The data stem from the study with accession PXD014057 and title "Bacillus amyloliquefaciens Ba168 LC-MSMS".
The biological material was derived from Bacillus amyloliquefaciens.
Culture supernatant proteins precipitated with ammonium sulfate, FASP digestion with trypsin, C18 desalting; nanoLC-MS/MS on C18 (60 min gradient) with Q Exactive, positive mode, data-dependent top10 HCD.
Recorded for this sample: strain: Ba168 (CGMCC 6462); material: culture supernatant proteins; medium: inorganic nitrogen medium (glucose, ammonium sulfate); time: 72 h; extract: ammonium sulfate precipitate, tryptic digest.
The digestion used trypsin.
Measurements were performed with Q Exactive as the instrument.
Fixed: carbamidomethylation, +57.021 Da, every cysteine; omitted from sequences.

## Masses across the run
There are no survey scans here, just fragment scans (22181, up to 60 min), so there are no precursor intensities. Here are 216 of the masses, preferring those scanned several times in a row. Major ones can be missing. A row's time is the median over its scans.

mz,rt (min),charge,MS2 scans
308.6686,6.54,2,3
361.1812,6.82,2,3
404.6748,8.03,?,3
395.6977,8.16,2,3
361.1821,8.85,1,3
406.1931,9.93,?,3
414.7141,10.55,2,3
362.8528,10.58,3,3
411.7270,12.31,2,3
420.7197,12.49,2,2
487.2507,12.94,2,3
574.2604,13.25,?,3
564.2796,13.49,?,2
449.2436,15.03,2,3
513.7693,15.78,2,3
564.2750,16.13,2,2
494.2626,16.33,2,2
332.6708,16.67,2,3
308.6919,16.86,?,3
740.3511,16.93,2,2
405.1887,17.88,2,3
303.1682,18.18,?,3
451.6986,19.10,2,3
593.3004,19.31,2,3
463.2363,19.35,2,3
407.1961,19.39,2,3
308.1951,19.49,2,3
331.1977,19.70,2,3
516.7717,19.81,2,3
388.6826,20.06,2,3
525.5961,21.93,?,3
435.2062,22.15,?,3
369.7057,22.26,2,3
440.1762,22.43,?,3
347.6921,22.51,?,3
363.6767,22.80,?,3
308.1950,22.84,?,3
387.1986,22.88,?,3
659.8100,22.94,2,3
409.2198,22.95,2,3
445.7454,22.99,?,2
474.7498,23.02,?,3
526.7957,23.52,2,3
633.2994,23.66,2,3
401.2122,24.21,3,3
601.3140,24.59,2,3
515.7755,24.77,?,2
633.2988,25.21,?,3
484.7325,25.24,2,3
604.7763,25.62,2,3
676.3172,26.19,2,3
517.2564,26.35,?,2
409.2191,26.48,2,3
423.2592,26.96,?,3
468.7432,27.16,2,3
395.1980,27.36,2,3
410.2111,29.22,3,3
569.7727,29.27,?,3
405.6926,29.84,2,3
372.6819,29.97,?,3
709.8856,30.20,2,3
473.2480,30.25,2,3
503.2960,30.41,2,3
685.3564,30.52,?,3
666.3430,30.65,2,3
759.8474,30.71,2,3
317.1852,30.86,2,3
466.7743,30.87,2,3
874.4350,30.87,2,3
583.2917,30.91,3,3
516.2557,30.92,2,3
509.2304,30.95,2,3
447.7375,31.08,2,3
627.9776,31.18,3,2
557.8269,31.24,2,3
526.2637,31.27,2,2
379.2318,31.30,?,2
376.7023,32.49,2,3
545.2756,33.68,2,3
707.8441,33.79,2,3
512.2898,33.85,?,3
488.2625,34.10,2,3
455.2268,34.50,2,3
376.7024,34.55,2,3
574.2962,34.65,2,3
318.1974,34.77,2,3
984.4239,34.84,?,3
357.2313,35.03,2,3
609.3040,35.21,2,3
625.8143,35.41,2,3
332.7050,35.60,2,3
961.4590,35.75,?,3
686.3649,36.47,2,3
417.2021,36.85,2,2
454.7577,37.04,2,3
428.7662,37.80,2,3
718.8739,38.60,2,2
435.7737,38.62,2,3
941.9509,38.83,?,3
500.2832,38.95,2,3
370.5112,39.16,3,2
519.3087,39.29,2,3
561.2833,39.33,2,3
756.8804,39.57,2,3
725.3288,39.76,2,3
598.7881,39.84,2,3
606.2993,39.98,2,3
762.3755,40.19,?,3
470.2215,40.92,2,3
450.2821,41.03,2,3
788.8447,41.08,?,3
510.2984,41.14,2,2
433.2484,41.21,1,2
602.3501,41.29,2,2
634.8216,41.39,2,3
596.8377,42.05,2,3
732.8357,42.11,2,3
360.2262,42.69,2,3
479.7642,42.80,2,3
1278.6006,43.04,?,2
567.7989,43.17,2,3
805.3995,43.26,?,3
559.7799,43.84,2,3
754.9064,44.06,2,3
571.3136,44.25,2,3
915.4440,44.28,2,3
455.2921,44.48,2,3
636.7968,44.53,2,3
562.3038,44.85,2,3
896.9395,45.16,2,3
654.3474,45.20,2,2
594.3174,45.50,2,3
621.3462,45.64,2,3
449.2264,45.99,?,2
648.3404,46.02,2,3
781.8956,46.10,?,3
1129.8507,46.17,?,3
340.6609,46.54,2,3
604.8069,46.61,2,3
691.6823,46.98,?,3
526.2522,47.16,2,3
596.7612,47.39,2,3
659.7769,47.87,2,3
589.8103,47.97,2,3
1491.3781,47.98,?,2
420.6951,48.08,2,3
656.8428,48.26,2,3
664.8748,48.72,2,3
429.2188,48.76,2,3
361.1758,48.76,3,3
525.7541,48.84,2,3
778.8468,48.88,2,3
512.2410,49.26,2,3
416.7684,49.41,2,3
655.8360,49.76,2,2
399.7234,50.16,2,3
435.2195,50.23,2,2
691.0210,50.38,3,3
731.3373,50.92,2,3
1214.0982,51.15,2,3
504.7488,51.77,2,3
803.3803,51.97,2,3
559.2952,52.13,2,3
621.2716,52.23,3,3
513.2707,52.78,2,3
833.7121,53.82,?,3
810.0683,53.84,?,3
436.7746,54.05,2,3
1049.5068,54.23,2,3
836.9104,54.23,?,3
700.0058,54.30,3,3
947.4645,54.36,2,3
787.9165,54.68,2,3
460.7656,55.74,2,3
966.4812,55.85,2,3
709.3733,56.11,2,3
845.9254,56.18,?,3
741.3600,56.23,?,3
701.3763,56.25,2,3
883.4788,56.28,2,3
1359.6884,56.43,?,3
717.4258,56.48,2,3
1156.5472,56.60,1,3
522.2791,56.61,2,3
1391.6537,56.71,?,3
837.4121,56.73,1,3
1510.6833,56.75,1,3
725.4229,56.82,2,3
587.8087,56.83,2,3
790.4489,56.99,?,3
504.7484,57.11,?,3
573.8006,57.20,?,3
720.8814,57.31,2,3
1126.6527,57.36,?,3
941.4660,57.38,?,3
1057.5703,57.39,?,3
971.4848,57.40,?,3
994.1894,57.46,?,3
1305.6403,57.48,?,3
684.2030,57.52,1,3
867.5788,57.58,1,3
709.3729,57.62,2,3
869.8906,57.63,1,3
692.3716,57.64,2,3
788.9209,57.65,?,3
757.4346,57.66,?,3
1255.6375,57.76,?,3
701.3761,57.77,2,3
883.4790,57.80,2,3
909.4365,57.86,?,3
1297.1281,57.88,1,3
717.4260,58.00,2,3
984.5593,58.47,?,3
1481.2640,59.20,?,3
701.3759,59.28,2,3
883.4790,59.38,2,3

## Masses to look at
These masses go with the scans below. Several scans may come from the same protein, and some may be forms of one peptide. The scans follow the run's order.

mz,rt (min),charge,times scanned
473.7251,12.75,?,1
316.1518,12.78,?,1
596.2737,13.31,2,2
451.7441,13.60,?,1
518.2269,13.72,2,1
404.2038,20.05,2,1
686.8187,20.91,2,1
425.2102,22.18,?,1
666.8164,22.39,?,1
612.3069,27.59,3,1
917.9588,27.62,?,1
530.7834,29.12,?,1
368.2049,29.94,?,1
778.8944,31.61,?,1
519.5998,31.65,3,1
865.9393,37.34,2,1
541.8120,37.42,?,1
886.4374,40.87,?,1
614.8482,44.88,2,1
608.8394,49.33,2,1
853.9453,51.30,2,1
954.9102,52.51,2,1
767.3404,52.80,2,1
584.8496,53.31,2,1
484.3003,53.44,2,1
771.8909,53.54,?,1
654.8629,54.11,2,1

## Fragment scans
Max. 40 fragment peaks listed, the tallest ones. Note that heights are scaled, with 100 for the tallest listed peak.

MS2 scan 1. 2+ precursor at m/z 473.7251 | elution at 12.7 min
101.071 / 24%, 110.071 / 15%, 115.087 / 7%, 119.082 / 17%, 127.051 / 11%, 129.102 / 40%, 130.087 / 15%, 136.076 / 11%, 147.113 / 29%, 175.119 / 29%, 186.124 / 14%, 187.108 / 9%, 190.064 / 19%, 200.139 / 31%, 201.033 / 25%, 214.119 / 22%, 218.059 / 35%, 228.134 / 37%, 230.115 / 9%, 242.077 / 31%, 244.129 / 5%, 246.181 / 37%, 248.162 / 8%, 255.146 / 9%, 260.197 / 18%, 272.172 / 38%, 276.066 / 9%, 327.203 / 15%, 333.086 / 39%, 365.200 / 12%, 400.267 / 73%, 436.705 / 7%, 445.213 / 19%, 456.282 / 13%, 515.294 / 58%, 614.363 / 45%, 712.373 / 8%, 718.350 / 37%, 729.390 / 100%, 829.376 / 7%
Best hit: GCDVDKPR (confidence 0.99)
Source protein: Glutamine--fructose-6-phosphate aminotransferase [isomerizing] (glmS, A0AAP4DJH1)
Identified fragments:
y1+	175.12
y2+	272.17
y3+	400.27
y4+	515.29
y5+	614.36
y6+	729.39
y6++	365.20
y7++	445.21
b2+	218.06
b3+	333.09
y2-NH3+	255.15
y7-NH3++	436.71
a2+	190.06
internal DK	244.13
internal CD	276.07

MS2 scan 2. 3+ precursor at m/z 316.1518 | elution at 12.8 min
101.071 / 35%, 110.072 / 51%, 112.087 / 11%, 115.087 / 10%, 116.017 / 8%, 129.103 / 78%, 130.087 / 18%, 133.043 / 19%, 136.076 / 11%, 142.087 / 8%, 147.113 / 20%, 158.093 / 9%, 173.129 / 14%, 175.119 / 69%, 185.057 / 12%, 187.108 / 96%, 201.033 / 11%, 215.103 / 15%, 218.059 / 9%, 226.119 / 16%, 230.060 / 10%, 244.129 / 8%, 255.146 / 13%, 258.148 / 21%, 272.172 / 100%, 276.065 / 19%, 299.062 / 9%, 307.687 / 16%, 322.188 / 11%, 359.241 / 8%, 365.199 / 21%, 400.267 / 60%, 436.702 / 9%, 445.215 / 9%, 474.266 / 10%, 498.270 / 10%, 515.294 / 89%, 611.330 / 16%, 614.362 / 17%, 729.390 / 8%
The same neutral mass as scan 1, in a different charge state and at about the same time. Recurring here: scan 1's y1+, y2+, y3+, y4+, y5+, y6+, y6++ and y7++.
Best hit: GCDVDKPR (confidence 0.99)
Source protein: Glutamine--fructose-6-phosphate aminotransferase [isomerizing] (glmS, A0AAP4DJH1)
Identified fragments:
y1+	175.12
y2+	272.17
y3+	400.27
y4+	515.29
y4++	258.15
y5+	614.36
y5++	307.69
y6+	729.39
y6++	365.20
y7++	445.22
b2+	218.06
y1-NH3+	158.09
y2-NH3+	255.15
y4-NH3+	498.27
y7-NH3++	436.70
internal DV-CO	187.11
internal DV	215.10
internal DK	244.13
internal CD	276.07
imm. R-NH3	112.09
imm. C(cam)	133.04

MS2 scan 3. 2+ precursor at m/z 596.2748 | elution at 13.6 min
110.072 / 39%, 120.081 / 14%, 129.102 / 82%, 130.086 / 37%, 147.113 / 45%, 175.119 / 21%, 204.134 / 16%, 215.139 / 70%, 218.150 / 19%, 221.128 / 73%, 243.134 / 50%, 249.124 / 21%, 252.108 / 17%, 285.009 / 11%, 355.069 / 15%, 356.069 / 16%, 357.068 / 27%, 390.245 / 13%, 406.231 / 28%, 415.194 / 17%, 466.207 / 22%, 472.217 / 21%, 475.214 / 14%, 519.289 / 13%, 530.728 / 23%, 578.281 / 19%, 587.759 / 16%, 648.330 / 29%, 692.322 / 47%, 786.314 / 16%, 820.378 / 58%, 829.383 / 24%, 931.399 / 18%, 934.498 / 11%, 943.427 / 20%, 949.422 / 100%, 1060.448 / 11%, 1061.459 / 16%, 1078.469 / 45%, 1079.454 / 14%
Best hit: IEEGDEESKR (confidence 0.90)
Source protein: RNA polymerase sigma factor SigA (rpoD, A0A9Q3LEB9)
Identified fragments:
y1+	175.12
y3+	390.25
y4+	519.29
y5+	648.33
y7+	820.38
y8+	949.42
y8++	475.21
y9+	1078.47
b2+	243.13
y8-H2O++	466.21
y9-H2O+	1060.45
y9-H2O++	530.73
a2+	215.14
p-NH3++	587.76

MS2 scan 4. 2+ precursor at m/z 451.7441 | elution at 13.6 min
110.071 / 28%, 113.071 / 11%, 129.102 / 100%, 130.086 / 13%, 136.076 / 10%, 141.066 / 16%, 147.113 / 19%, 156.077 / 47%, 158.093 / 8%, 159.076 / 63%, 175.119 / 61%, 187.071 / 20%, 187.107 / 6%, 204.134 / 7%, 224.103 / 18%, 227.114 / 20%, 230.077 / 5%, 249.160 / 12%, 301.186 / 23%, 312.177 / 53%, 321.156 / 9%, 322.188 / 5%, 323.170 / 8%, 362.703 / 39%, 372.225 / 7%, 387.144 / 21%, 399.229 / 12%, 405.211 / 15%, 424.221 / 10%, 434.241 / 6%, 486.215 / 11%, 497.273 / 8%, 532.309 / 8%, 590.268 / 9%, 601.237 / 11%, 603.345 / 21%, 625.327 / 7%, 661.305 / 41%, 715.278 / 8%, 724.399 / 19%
Best hit: LKAYDHR (confidence 0.98)
Source protein: Small ribosomal subunit protein uS10 (rpsJ, F5HRJ4)
Identified fragments:
y1+	175.12
y2+	312.18
y4+	590.27
y5+	661.31
y1-NH3+	158.09
imm. H	110.07
imm. Y	136.08

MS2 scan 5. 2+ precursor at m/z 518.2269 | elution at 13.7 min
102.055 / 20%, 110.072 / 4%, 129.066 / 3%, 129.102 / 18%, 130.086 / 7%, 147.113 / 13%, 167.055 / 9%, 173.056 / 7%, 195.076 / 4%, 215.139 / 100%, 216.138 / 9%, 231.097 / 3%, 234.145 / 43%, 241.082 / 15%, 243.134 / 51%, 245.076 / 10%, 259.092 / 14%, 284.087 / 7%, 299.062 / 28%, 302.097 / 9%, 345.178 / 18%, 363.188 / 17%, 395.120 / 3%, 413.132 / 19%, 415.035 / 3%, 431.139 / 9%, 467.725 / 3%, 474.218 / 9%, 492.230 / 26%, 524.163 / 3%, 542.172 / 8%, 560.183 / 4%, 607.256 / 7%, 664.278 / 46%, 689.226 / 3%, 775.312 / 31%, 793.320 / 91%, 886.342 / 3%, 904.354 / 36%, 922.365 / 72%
Against scan 3, this peptide measures about 156.10 Da lighter. Shared peaks include that scan's b2+. Shifted by that mass: scan 3's y3+ to 234.15 (y2+ here), y4+ to 363.19 (y3+ here), y5+ to 492.23 (y4+ here), y7+ to 664.28 (y6+ here), y8+ to 793.32 (y7+ here).
Best hit: IEEGDEESK (confidence 0.99)
Source protein: RNA polymerase sigma factor SigA (rpoD, A0A9Q3LEB9)
Identified fragments:
y1+	147.11
y2+	234.15
y3+	363.19
y4+	492.23
y5+	607.26
y6+	664.28
y7+	793.32
y8+	922.37
b2+	243.13
y1-H2O+	129.10
y1-NH3+	130.09
y3-H2O+	345.18
y4-H2O+	474.22
y7-H2O+	775.31
y8-H2O+	904.35
a2+	215.14
internal GD	173.06
internal EE-CO	231.10
internal EE-H2O	241.08
internal DE	245.08
internal EE	259.09
internal EGD-H2O	284.09
internal EGD	302.10
internal EEGD	431.14
imm. E	102.06

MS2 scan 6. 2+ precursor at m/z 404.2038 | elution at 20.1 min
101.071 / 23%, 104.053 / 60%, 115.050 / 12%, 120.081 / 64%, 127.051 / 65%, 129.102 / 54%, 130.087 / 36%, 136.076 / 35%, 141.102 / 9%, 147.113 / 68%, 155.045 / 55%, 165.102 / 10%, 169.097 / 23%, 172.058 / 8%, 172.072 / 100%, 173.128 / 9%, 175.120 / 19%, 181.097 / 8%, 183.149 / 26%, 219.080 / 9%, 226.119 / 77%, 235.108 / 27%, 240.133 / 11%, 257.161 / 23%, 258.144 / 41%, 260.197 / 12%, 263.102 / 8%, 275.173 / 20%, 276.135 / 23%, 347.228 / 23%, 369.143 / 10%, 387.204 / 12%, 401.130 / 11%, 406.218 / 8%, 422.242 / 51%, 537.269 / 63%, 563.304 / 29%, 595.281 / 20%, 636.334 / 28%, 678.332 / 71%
Best hit: GNVDFQK (confidence 0.99)
Source protein: 4-hydroxy-tetrahydrodipicolinate synthase (dapA, A0AAP4DIR2)
Identified fragments:
y1+	147.11
y2+	275.17
y3+	422.24
y4+	537.27
y5+	636.33
b2+	172.07
y1-H2O+	129.10
y1-NH3+	130.09
y2-H2O+	257.16
y2-NH3+	258.14
b2-NH3+	155.05
b4-NH3+	369.14
internal DF-CO	235.11
internal DF	263.10
internal FQ	276.14
imm. Q	101.07
imm. F	120.08

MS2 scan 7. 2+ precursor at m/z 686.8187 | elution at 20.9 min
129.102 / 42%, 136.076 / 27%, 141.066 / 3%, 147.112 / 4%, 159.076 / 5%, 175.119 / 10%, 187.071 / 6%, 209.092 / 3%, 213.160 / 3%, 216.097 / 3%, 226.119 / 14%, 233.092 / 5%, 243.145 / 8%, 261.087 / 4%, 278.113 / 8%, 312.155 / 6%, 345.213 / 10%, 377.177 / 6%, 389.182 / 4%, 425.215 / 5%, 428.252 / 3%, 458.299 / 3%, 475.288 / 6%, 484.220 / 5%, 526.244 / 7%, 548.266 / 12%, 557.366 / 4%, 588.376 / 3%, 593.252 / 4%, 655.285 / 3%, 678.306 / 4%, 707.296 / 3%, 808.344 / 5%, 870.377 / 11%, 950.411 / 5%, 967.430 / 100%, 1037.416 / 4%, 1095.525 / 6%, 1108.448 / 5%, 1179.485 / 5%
Best hit: YNKPSQEGMYR (confidence 0.99)
Source protein: 4-hydroxy-tetrahydrodipicolinate synthase (dapA, A0AAP4DIR2)
Identified fragments:
y1+	175.12
y4+	526.24
y5+	655.29
y7+	870.38
y8+	967.43
y8++	484.22
y9+	1095.53
y9++	548.27
b2+	278.11
y8-NH3+	950.41
b2-NH3+	261.09
b3-NH3+	389.18
p-NH3++	678.31
internal EG-CO	159.08
internal EG	187.07
internal SQ	216.10
internal NK	243.15
imm. Y	136.08

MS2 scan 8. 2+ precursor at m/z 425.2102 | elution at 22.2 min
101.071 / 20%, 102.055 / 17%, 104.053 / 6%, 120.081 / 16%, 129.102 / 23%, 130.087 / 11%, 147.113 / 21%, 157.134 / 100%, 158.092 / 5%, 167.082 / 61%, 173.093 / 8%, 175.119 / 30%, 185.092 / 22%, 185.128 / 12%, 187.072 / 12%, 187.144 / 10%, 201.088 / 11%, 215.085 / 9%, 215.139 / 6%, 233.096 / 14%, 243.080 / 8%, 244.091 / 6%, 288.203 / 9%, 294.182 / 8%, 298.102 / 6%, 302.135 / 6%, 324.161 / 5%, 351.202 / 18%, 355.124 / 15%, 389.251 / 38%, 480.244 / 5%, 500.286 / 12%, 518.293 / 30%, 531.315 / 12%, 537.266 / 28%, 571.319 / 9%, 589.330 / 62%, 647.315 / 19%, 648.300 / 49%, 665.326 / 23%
Best hit: EMAETLR (confidence 0.99)
Source protein: Global transcriptional regulator CodY (codY, A0A9Q3LII0)
Identified fragments:
y1+	175.12
y2+	288.20
y3+	389.25
y4+	518.29
y5+	589.33
y1-NH3+	158.09
y4-H2O+	500.29
y5-H2O+	571.32
b2-H2O+	243.08
a1+	102.06
a2+	233.10
internal AET	302.14
imm. M	104.05

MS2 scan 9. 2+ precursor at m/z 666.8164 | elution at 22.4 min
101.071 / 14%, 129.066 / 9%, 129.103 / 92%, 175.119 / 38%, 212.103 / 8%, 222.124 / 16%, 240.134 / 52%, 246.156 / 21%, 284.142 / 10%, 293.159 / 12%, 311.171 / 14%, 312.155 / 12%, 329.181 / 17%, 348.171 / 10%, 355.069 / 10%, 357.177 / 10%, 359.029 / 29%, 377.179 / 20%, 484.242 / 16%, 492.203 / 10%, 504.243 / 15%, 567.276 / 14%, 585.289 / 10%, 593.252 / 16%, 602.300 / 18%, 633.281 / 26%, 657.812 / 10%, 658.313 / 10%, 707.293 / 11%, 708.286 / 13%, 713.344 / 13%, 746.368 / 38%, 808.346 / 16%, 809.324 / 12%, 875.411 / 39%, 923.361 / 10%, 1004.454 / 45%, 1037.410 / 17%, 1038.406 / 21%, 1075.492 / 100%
Best hit: EKAEEIEEEAR (confidence 0.99)
Source protein: Global transcriptional regulator CodY (codY, A0A9Q3LII0)
Identified fragments:
y1+	175.12
y2+	246.16
y4+	504.24
y5+	633.28
y6+	746.37
y7+	875.41
y8+	1004.45
y9+	1075.49
y10++	602.30
b3+	329.18
b2-H2O+	240.13
b3-H2O+	311.17
b3-NH3+	312.16
p-H2O++	657.81
p-H2O++ isotope	658.31

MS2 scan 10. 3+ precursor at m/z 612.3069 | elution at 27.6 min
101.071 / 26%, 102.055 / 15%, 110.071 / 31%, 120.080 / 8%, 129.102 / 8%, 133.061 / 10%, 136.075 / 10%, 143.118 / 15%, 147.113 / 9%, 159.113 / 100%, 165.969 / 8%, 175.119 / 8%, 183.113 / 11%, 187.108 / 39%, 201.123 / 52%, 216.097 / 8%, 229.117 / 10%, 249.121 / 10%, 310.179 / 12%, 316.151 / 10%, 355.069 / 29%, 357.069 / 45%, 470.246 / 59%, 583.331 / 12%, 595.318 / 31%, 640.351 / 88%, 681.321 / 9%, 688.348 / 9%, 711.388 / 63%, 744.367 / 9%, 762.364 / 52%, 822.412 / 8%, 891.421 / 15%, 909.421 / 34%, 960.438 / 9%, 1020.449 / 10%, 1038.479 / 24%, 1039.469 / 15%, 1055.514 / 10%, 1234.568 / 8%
Best hit: EVVDHTVESQAGIGHTR (confidence 0.99)
Source protein: Glutamine--fructose-6-phosphate aminotransferase [isomerizing] (glmS, A0AAP4DJH1)
Identified fragments:
y1+	175.12
y4+	470.25
y5+	583.33
y6+	640.35
y7+	711.39
y10+	1055.51
b2+	229.12
b6+	681.32
b8+	909.42
y8-NH3+	822.41
b3-H2O+	310.18
b8-H2O+	891.42
b12-H2O+	1234.57
a1+	102.06
a2+	201.12
internal SQ	216.10
internal VES	316.15
imm. Q	101.07
imm. H	110.07

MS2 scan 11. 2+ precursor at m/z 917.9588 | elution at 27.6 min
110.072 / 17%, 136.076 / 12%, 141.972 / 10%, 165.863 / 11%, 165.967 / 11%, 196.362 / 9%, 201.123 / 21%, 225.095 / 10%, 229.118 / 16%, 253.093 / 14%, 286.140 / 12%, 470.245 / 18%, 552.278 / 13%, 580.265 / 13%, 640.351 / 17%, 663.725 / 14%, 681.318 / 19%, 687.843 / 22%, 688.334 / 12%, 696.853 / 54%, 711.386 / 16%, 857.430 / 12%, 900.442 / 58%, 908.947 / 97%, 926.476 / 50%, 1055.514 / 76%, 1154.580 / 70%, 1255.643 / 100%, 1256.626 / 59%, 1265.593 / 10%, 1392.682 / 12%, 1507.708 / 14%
The same neutral mass as scan 10, at another charge and at about the same time. Shared peaks include scan 10's b2+, b6+, y4+, y6+, y7+ and y10+.
Best hit: EVVDHTVESQAGIGHTR (confidence 0.99)
Source protein: Glutamine--fructose-6-phosphate aminotransferase [isomerizing] (glmS, A0AAP4DJH1)
Identified fragments:
y4+	470.25
y6+	640.35
y7+	711.39
y9+	926.48
y10+	1055.51
y11+	1154.58
y12+	1255.64
y13+	1392.68
y13++	696.85
y14+	1507.71
b2+	229.12
b5+	580.27
b6+	681.32
y13-H2O++	687.84
y13-NH3++	688.33
a2+	201.12
a5+	552.28
p-H2O++	908.95
internal DH-CO	225.10
internal DH	253.09
imm. H	110.07

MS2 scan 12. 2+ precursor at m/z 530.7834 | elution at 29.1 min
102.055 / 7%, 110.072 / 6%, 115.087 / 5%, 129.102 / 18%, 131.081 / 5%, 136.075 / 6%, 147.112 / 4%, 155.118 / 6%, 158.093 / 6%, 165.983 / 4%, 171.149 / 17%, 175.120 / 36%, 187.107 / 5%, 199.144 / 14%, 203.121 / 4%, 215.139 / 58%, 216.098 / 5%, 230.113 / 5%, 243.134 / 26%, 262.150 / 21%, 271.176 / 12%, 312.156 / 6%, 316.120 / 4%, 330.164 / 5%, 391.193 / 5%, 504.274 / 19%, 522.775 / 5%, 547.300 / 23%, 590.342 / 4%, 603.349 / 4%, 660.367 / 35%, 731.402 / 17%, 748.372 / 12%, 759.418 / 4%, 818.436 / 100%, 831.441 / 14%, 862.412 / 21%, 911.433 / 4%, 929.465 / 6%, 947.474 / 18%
Best hit: LESAGVIESR (confidence 0.99)
Source protein: Global transcriptional regulator CodY (codY, A0A9Q3LII0)
Identified fragments:
y1+	175.12
y2+	262.15
y3+	391.19
y4+	504.27
y5+	603.35
y6+	660.37
y7+	731.40
y8+	818.44
y9+	947.47
b2+	243.13
b3+	330.16
y1-NH3+	158.09
y9-H2O+	929.47
b3-H2O+	312.16
a2+	215.14
internal SAG	216.10
imm. E	102.06

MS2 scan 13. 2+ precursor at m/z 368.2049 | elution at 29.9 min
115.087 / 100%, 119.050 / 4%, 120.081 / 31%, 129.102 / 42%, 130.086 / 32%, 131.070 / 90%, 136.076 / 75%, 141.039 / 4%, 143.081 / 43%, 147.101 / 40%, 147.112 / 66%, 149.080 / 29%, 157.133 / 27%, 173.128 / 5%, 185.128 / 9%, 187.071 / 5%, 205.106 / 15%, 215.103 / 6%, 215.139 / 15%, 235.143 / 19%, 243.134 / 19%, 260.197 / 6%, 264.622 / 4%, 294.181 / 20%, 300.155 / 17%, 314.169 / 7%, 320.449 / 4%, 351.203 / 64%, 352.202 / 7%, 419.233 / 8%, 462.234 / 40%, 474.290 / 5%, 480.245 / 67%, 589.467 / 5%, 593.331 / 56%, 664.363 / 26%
Best hit: AAIEGFK (confidence 0.99)
Source protein: ATP synthase subunit alpha (atpA, Q659H2)
Identified fragments:
y1+	147.11
y2+	294.18
y3+	351.20
y4+	480.25
y5+	593.33
y6+	664.36
b2+	143.08
y1-H2O+	129.10
y1-NH3+	130.09
y4-H2O+	462.23
a2+	115.09
internal AI-CO	157.13
internal AI	185.13
internal EG	187.07
internal IE-CO	215.14
internal IE	243.13
internal IEG	300.16
internal AIE	314.17
imm. F	120.08

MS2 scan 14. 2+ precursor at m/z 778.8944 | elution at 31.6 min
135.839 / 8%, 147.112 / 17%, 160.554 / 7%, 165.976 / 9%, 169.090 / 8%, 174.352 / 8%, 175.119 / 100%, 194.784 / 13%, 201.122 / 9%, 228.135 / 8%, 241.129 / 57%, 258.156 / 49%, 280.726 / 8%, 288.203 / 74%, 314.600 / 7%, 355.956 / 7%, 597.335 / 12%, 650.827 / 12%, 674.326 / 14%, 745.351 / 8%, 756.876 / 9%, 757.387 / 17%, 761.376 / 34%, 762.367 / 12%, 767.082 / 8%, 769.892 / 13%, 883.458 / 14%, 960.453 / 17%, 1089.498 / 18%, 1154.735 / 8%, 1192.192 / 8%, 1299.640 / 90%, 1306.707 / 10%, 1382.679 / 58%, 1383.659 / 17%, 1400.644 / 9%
Best hit: TRPIESQAPGVMDR (confidence 0.90)
Source protein: ATP synthase subunit alpha (atpA, Q659H2)
Identified fragments:
y1+	175.12
y6+	674.33
y7+	745.35
y9+	960.45
y10+	1089.50
y12+	1299.64
b2+	258.16
b5+	597.34
b8+	883.46
b13+	1382.68
b2-NH3+	241.13
p-H2O++	769.89

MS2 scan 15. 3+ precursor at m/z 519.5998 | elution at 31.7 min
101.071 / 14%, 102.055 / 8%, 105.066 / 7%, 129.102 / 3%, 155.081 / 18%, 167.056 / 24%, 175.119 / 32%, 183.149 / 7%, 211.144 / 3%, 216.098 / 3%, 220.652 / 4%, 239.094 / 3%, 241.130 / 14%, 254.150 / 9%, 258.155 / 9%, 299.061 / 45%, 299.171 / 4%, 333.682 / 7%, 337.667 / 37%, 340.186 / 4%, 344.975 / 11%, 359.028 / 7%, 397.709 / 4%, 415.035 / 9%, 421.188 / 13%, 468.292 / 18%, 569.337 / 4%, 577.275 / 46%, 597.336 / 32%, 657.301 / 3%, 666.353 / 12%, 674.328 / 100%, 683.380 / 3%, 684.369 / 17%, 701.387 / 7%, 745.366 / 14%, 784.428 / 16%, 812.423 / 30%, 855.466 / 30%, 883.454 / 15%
The same neutral mass as scan 14, at another charge and at about the same time. Shared peaks include that scan's b2+, b5+, b8+, y1+, y6+ and y7+.
Best hit: TRPIESQAPGVMDR (confidence 0.99)
Source protein: ATP synthase subunit alpha (atpA, Q659H2)
Identified fragments:
y1+	175.12
y3+	421.19
y5+	577.28
y6+	674.33
y6++	337.67
y7+	745.37
b2+	258.16
b4+	468.29
b5+	597.34
b5++	299.17
b6+	684.37
b7+	812.42
b8+	883.45
y6-NH3+	657.30
b2-NH3+	241.13
b6-H2O+	666.35
b6-H2O++	333.68
b7-H2O++	397.71
a5+	569.34
a7+	784.43
a8+	855.47
internal PG	155.08
internal PI-CO	183.15
internal PI	211.14
internal SQ	216.10
internal PGV	254.15
internal PIE	340.19
imm. Q	101.07
imm. E	102.06

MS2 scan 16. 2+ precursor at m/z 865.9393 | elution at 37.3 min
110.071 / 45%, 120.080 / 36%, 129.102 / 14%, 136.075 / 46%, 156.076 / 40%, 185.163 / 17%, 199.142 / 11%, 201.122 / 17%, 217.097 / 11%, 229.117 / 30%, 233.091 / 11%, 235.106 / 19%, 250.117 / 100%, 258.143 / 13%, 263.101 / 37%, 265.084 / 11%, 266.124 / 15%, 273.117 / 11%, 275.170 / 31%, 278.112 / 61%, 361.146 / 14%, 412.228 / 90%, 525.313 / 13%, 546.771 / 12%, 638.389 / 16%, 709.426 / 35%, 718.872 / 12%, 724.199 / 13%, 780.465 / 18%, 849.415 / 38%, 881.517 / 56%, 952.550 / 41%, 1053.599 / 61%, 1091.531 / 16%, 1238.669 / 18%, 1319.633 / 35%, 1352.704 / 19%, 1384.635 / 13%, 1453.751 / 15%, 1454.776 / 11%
Best hit: NYTNGQTATAALIHQK (confidence 0.90)
Source protein: 4-hydroxy-tetrahydrodipicolinate synthase (dapA, A0AAP4DIR2)
Identified fragments:
y2+	275.17
y3+	412.23
y4+	525.31
y5+	638.39
y6+	709.43
y7+	780.47
y8+	881.52
y9+	952.55
y10+	1053.60
y12+	1238.67
y13+	1352.70
y14+	1453.75
b2+	278.11
b13+	1319.63
y1-H2O+	129.10
y2-NH3+	258.14
y14-NH3++	718.87
b3-H2O+	361.15
a2+	250.12
internal HQ	266.12
internal TNG	273.12
imm. H	110.07
imm. Y	136.08

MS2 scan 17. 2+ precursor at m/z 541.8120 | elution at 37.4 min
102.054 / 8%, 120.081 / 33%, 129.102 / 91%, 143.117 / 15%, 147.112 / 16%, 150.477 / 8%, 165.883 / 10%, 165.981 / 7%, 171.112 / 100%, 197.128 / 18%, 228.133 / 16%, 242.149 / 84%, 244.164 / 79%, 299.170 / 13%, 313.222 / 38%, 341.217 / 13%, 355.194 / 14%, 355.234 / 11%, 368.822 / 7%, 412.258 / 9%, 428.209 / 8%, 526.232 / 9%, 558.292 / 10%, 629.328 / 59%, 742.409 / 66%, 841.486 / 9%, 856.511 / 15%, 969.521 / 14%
Best hit: LGAVLANAEPK (confidence 0.99)
Source protein: Peptidyl-prolyl cis-trans isomerase (BKP66_02065, A0AAP7N9B1)
Identified fragments:
y1+	147.11
y2+	244.16
y5+	558.29
y6+	629.33
y7+	742.41
y8+	841.49
y10+	969.52
b2+	171.11
b3+	242.15
b4+	341.22
y1-H2O+	129.10
y3-H2O+	355.19
a2+	143.12
a4+	313.22
internal GAV	228.13
internal LAN	299.17
internal AVLA	355.23
imm. E	102.05

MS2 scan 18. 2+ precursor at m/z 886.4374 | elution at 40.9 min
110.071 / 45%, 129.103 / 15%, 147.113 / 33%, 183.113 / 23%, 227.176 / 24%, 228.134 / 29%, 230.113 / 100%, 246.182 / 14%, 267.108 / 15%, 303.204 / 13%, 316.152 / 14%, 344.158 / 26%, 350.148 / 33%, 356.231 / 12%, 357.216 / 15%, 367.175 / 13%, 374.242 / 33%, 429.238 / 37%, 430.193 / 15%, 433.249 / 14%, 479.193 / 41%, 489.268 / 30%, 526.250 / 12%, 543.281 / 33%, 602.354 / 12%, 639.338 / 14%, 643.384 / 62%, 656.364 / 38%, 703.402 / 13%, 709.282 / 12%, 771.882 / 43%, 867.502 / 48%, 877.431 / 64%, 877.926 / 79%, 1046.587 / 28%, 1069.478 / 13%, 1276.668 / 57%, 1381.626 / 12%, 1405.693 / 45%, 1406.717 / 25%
Best hit: QTHETETELTLDQVK (confidence 0.99)
Source protein: RNA polymerase sigma factor SigA (rpoD, A0A9Q3LEB9)
Identified fragments:
y1+	147.11
y2+	246.18
y3+	374.24
y4+	489.27
y5+	602.35
y6+	703.40
y9+	1046.59
y11+	1276.67
y12+	1405.69
y13++	771.88
b2+	230.11
b3+	367.18
b9+	1069.48
y1-H2O+	129.10
y3-H2O+	356.23
y3-NH3+	357.22
b3-NH3+	350.15
b4-NH3+	479.19
b6-NH3+	709.28
b12-NH3+	1381.63
p-H2O++	877.43
p-NH3++	877.93
internal QV	228.13
internal HE	267.11
imm. H	110.07

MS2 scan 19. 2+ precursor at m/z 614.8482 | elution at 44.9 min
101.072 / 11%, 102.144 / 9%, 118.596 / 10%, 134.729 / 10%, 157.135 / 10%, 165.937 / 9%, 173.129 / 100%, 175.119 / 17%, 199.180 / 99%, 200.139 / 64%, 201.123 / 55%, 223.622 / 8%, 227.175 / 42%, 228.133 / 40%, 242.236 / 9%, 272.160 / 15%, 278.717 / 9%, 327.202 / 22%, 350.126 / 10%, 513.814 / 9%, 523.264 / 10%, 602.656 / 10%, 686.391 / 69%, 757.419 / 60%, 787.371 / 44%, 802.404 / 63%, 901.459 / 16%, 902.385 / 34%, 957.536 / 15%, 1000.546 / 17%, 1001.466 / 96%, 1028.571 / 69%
Best hit: TVASLAPETAIR (confidence 0.90)
Source protein: 4-hydroxy-tetrahydrodipicolinate synthase (dapA, A0AAP4DIR2)
Identified fragments:
y1+	175.12
y7+	757.42
y9+	957.54
y10+	1028.57
b2+	201.12
b3+	272.16
a2+	173.13

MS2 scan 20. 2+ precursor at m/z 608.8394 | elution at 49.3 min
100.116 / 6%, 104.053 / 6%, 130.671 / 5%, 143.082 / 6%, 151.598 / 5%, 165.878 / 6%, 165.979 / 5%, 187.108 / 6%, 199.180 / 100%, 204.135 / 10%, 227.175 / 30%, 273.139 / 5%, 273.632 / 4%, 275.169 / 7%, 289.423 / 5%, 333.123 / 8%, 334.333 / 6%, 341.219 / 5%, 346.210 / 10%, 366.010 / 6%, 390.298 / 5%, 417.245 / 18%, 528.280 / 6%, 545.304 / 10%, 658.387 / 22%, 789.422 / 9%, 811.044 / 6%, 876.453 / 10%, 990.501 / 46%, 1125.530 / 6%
Best hit: IINSMLQAAAGK (confidence 0.99)
Source protein: Global transcriptional regulator CodY (codY, A0A9Q3LII0)
Identified fragments:
y2+	204.14
y3+	275.17
y4+	346.21
y5+	417.25
y6+	545.30
y7+	658.39
y8+	789.42
y9+	876.45
y10+	990.50
b2+	227.18
b3+	341.22
y2-NH3+	187.11
y6-NH3+	528.28
a2+	199.18
internal AA	143.08
internal NSM	333.12
imm. M	104.05

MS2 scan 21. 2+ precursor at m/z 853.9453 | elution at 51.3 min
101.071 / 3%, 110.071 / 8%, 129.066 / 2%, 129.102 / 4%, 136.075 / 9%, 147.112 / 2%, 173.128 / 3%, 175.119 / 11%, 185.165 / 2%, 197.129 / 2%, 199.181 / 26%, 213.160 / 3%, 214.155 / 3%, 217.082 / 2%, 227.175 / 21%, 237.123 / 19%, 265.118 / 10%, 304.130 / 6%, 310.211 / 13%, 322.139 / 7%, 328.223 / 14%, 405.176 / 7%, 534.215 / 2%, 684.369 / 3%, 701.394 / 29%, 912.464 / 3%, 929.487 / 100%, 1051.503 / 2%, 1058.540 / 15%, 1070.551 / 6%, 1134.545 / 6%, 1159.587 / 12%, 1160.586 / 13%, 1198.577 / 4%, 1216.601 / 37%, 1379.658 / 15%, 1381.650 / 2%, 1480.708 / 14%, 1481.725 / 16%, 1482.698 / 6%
Best hit: LITYGTEPMPQSTLR (confidence 0.99)
Source protein: Acyl CoA synthetase (AMP forming)/AMP acid ligase II (difD, Q1RS47)
Identified fragments:
y1+	175.12
y6+	701.39
y8+	929.49
y9+	1058.54
y10+	1159.59
y11+	1216.60
y12+	1379.66
y13+	1480.71
b2+	227.18
b3+	328.22
y6-NH3+	684.37
y8-NH3+	912.46
b3-H2O+	310.21
a2+	199.18
internal TY-CO	237.12
internal TY	265.12
internal TYG-H2O	304.13
internal TYG	322.14
imm. Q	101.07
imm. Y	136.08
y10+ isotope	1160.59

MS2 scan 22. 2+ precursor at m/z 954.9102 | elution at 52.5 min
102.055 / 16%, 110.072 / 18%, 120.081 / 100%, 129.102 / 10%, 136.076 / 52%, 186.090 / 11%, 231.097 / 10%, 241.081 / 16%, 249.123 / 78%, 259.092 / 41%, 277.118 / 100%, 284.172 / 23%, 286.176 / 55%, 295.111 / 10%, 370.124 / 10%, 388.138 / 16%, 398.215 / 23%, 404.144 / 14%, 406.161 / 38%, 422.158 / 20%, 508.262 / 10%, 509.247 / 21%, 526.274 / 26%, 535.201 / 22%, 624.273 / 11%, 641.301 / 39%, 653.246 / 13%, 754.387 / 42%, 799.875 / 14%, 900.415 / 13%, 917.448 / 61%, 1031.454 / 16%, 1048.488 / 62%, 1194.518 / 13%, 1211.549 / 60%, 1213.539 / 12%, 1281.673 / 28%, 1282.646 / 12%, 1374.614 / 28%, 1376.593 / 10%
Best hit: FEEEYYMYLDQNHK (confidence 0.99)
Source protein: ATP synthase subunit alpha (atpA, Q659H2)
Identified fragments:
y2+	284.17
y3+	398.22
y4+	526.27
y5+	641.30
y6+	754.39
y7+	917.45
y8+	1048.49
y9+	1211.55
y10+	1374.61
b2+	277.12
b3+	406.16
b4+	535.20
y1-H2O+	129.10
y4-H2O+	508.26
y4-NH3+	509.25
y5-NH3+	624.27
y7-NH3+	900.42
y8-NH3+	1031.45
y9-NH3+	1194.52
a2+	249.12
internal EE-CO	231.10
internal EE-H2O	241.08
internal EE	259.09
internal YM	295.11
internal EEE-H2O	370.12
internal EEE	388.14
internal EEY-H2O	404.14
internal EEY	422.16
imm. E	102.06
imm. H	110.07
imm. F	120.08
imm. Y	136.08

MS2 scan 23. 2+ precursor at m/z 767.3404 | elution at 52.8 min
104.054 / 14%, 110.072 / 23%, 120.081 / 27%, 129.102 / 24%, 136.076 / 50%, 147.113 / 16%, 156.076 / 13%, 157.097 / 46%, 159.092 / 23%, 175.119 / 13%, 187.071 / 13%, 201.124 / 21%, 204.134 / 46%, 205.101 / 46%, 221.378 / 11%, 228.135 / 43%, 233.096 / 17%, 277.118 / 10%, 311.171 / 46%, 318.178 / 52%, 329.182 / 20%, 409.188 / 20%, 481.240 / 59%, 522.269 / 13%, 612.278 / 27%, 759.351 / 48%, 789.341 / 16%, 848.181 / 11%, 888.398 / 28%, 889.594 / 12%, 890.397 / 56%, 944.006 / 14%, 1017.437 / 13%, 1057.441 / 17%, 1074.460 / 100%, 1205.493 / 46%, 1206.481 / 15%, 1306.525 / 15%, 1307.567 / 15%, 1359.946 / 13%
Best hit: AGVTMGEEFMYNGK (confidence 0.99)
Source protein: ATP synthase subunit alpha (atpA, Q659H2)
Identified fragments:
y1+	147.11
y2+	204.13
y3+	318.18
y4+	481.24
y5+	612.28
y6+	759.35
y7+	888.40
y8+	1017.44
y9+	1074.46
y10+	1205.49
b3+	228.14
b4+	329.18
y1-H2O+	129.10
y9-NH3+	1057.44
b4-H2O+	311.17
internal GV	157.10
internal GE	187.07
internal VT	201.12
internal TM-CO	205.10
internal TM	233.10
internal EF	277.12
imm. M	104.05
imm. F	120.08
imm. Y	136.08

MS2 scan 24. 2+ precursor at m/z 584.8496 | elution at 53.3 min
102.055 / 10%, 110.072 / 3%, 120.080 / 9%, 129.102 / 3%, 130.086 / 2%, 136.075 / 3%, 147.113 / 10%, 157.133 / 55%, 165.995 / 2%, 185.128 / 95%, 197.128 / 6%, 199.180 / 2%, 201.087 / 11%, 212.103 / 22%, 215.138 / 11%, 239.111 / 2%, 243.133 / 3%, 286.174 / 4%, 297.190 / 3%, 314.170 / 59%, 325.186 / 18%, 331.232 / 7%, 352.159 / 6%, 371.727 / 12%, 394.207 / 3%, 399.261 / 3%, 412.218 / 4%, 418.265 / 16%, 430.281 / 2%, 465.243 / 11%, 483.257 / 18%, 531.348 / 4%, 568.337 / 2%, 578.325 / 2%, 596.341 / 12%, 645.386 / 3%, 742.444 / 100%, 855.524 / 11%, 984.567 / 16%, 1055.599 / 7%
Best hit: LAEIPNISAIK (confidence 0.99)
Source protein: 4-hydroxy-tetrahydrodipicolinate synthase (dapA, A0AAP4DIR2)
Identified fragments:
y1+	147.11
y3+	331.23
y4+	418.27
y5+	531.35
y6+	645.39
y7+	742.44
y7++	371.73
y8+	855.52
y9+	984.57
y10+	1055.60
b2+	185.13
b3+	314.17
y1-H2O+	129.10
y1-NH3+	130.09
a2+	157.13
a3+	286.17
internal AE	201.09
internal PN	212.10
internal EI-CO	215.14
internal EI	243.13
internal IPN	325.19
internal PNIS	412.22
internal PNISA	483.26
internal PNISAI	596.34
imm. E	102.06

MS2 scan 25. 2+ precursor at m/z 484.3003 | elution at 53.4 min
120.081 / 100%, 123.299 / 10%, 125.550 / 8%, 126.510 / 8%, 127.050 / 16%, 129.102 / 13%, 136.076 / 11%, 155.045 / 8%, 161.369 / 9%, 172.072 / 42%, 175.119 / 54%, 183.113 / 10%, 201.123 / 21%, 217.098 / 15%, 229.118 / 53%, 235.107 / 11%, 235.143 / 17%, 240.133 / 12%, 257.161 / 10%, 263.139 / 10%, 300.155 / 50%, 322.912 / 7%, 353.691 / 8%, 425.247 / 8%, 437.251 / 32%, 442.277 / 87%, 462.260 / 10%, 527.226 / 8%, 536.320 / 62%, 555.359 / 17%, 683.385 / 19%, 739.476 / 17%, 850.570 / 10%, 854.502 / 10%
Best hit: IDALIPIGR (confidence 0.99)
Source protein: ATP synthase subunit alpha (atpA, Q659H2)
Identified fragments:
y1+	175.12
y4+	442.28
y5+	555.36
y7+	739.48
y8+	854.50
b2+	229.12
b3+	300.16
y4-NH3+	425.25
a2+	201.12

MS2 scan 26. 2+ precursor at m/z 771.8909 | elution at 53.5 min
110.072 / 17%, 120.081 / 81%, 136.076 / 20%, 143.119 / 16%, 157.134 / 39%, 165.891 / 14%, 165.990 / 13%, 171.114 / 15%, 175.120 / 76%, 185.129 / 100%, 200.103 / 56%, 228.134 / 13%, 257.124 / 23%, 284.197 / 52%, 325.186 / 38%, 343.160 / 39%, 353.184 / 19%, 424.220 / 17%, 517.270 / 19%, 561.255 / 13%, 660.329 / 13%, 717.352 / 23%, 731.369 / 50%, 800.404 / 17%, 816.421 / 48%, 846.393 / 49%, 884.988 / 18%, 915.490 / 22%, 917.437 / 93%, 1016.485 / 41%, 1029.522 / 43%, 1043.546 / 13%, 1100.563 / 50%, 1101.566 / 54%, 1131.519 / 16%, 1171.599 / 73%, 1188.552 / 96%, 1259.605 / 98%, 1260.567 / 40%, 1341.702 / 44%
Best hit: LAVAGDVADAVAEADR (confidence 0.99)
Source protein: Glutamine--fructose-6-phosphate aminotransferase [isomerizing] (glmS, A0AAP4DJH1)
Identified fragments:
y1+	175.12
y5+	561.26
y6+	660.33
y7+	731.37
y8+	846.39
y9+	917.44
y10+	1016.49
y11+	1131.52
y12+	1188.55
y13+	1259.61
b2+	185.13
b3+	284.20
a2+	157.13
internal AV-CO	143.12
internal AV	171.11
internal VAG	228.13
internal VAGD	343.16

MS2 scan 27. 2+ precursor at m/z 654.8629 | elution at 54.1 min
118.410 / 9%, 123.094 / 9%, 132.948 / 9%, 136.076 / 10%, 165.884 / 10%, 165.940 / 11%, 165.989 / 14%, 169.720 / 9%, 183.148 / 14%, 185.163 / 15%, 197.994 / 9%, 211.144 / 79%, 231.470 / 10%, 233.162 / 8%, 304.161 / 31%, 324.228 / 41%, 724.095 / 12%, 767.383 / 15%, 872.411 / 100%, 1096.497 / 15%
Best hit: LPLIPLNEDER (confidence 0.90)
Source protein: 4-hydroxy-tetrahydrodipicolinate synthase (dapA, A0AAP4DIR2)
Identified fragments:
y2+	304.16
y7+	872.41
b2+	211.14
b3+	324.23
a2+	183.15

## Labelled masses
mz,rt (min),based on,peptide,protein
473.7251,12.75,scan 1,GCDVDKPR,glmS
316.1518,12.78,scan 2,GCDVDKPR,glmS
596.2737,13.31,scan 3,IEEGDEESKR,rpoD
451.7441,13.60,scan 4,LKAYDHR,rpsJ
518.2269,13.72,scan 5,IEEGDEESK,rpoD
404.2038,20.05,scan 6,GNVDFQK,dapA
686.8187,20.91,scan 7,YNKPSQEGMYR,dapA
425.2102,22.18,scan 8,EMAETLR,codY
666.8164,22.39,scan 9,EKAEEIEEEAR,codY
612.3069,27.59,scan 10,EVVDHTVESQAGIGHTR,glmS
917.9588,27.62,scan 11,EVVDHTVESQAGIGHTR,glmS
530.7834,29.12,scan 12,LESAGVIESR,codY
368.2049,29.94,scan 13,AAIEGFK,atpA
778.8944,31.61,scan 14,TRPIESQAPGVMDR,atpA
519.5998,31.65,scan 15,TRPIESQAPGVMDR,atpA
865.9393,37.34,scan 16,NYTNGQTATAALIHQK,dapA
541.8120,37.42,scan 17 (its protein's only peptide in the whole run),LGAVLANAEPK,Peptidyl-prolyl cis-trans isomerase (A0AAP7N9B1) (rests on one peptide)
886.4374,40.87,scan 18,QTHETETELTLDQVK,rpoD
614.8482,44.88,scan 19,TVASLAPETAIR,dapA
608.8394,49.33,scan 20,IINSMLQAAAGK,codY
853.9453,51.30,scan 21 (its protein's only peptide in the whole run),LITYGTEPMPQSTLR,difD (rests on one peptide)
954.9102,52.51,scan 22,FEEEYYMYLDQNHK,atpA
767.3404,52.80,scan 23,AGVTMGEEFMYNGK,atpA
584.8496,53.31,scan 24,LAEIPNISAIK,dapA
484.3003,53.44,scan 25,IDALIPIGR,atpA
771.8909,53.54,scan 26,LAVAGDVADAVAEADR,glmS
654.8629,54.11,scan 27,LPLIPLNEDER,dapA

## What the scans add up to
- Scans 1, 2, 10, 11 and 26: 3 peptides of Glutamine--fructose-6-phosphate aminotransferase [isomerizing] (glmS, A0AAP4DJH1). These scans cover residues 56-72, 277-292 and 584-591 of its 600 residues.
- Scans 3, 5 and 18: 3 peptides of RNA polymerase sigma factor SigA (rpoD, A0A9Q3LEB9). These scans cover residues 5-19 and 129-138 of its 373 residues.
- Scans 6, 7, 16, 19, 24 and 27: 6 peptides of 4-hydroxy-tetrahydrodipicolinate synthase (dapA, A0AAP4DIR2). These scans cover residues 18-24, 108-118, 140-162, 221-236 and 269-279 of its 289 residues.
- Scans 8, 9, 12 and 20: 4 peptides of Global transcriptional regulator CodY (codY, A0A9Q3LII0). These scans cover residues 9-20, 26-32, 157-167 and 224-233 of its 259 residues.
- Scans 13, 14, 15, 22, 23 and 25: 5 peptides of ATP synthase subunit alpha (atpA, Q659H2). These scans cover residues 126-139, 153-161, 241-254, 456-469 and 489-495 of its 502 residues.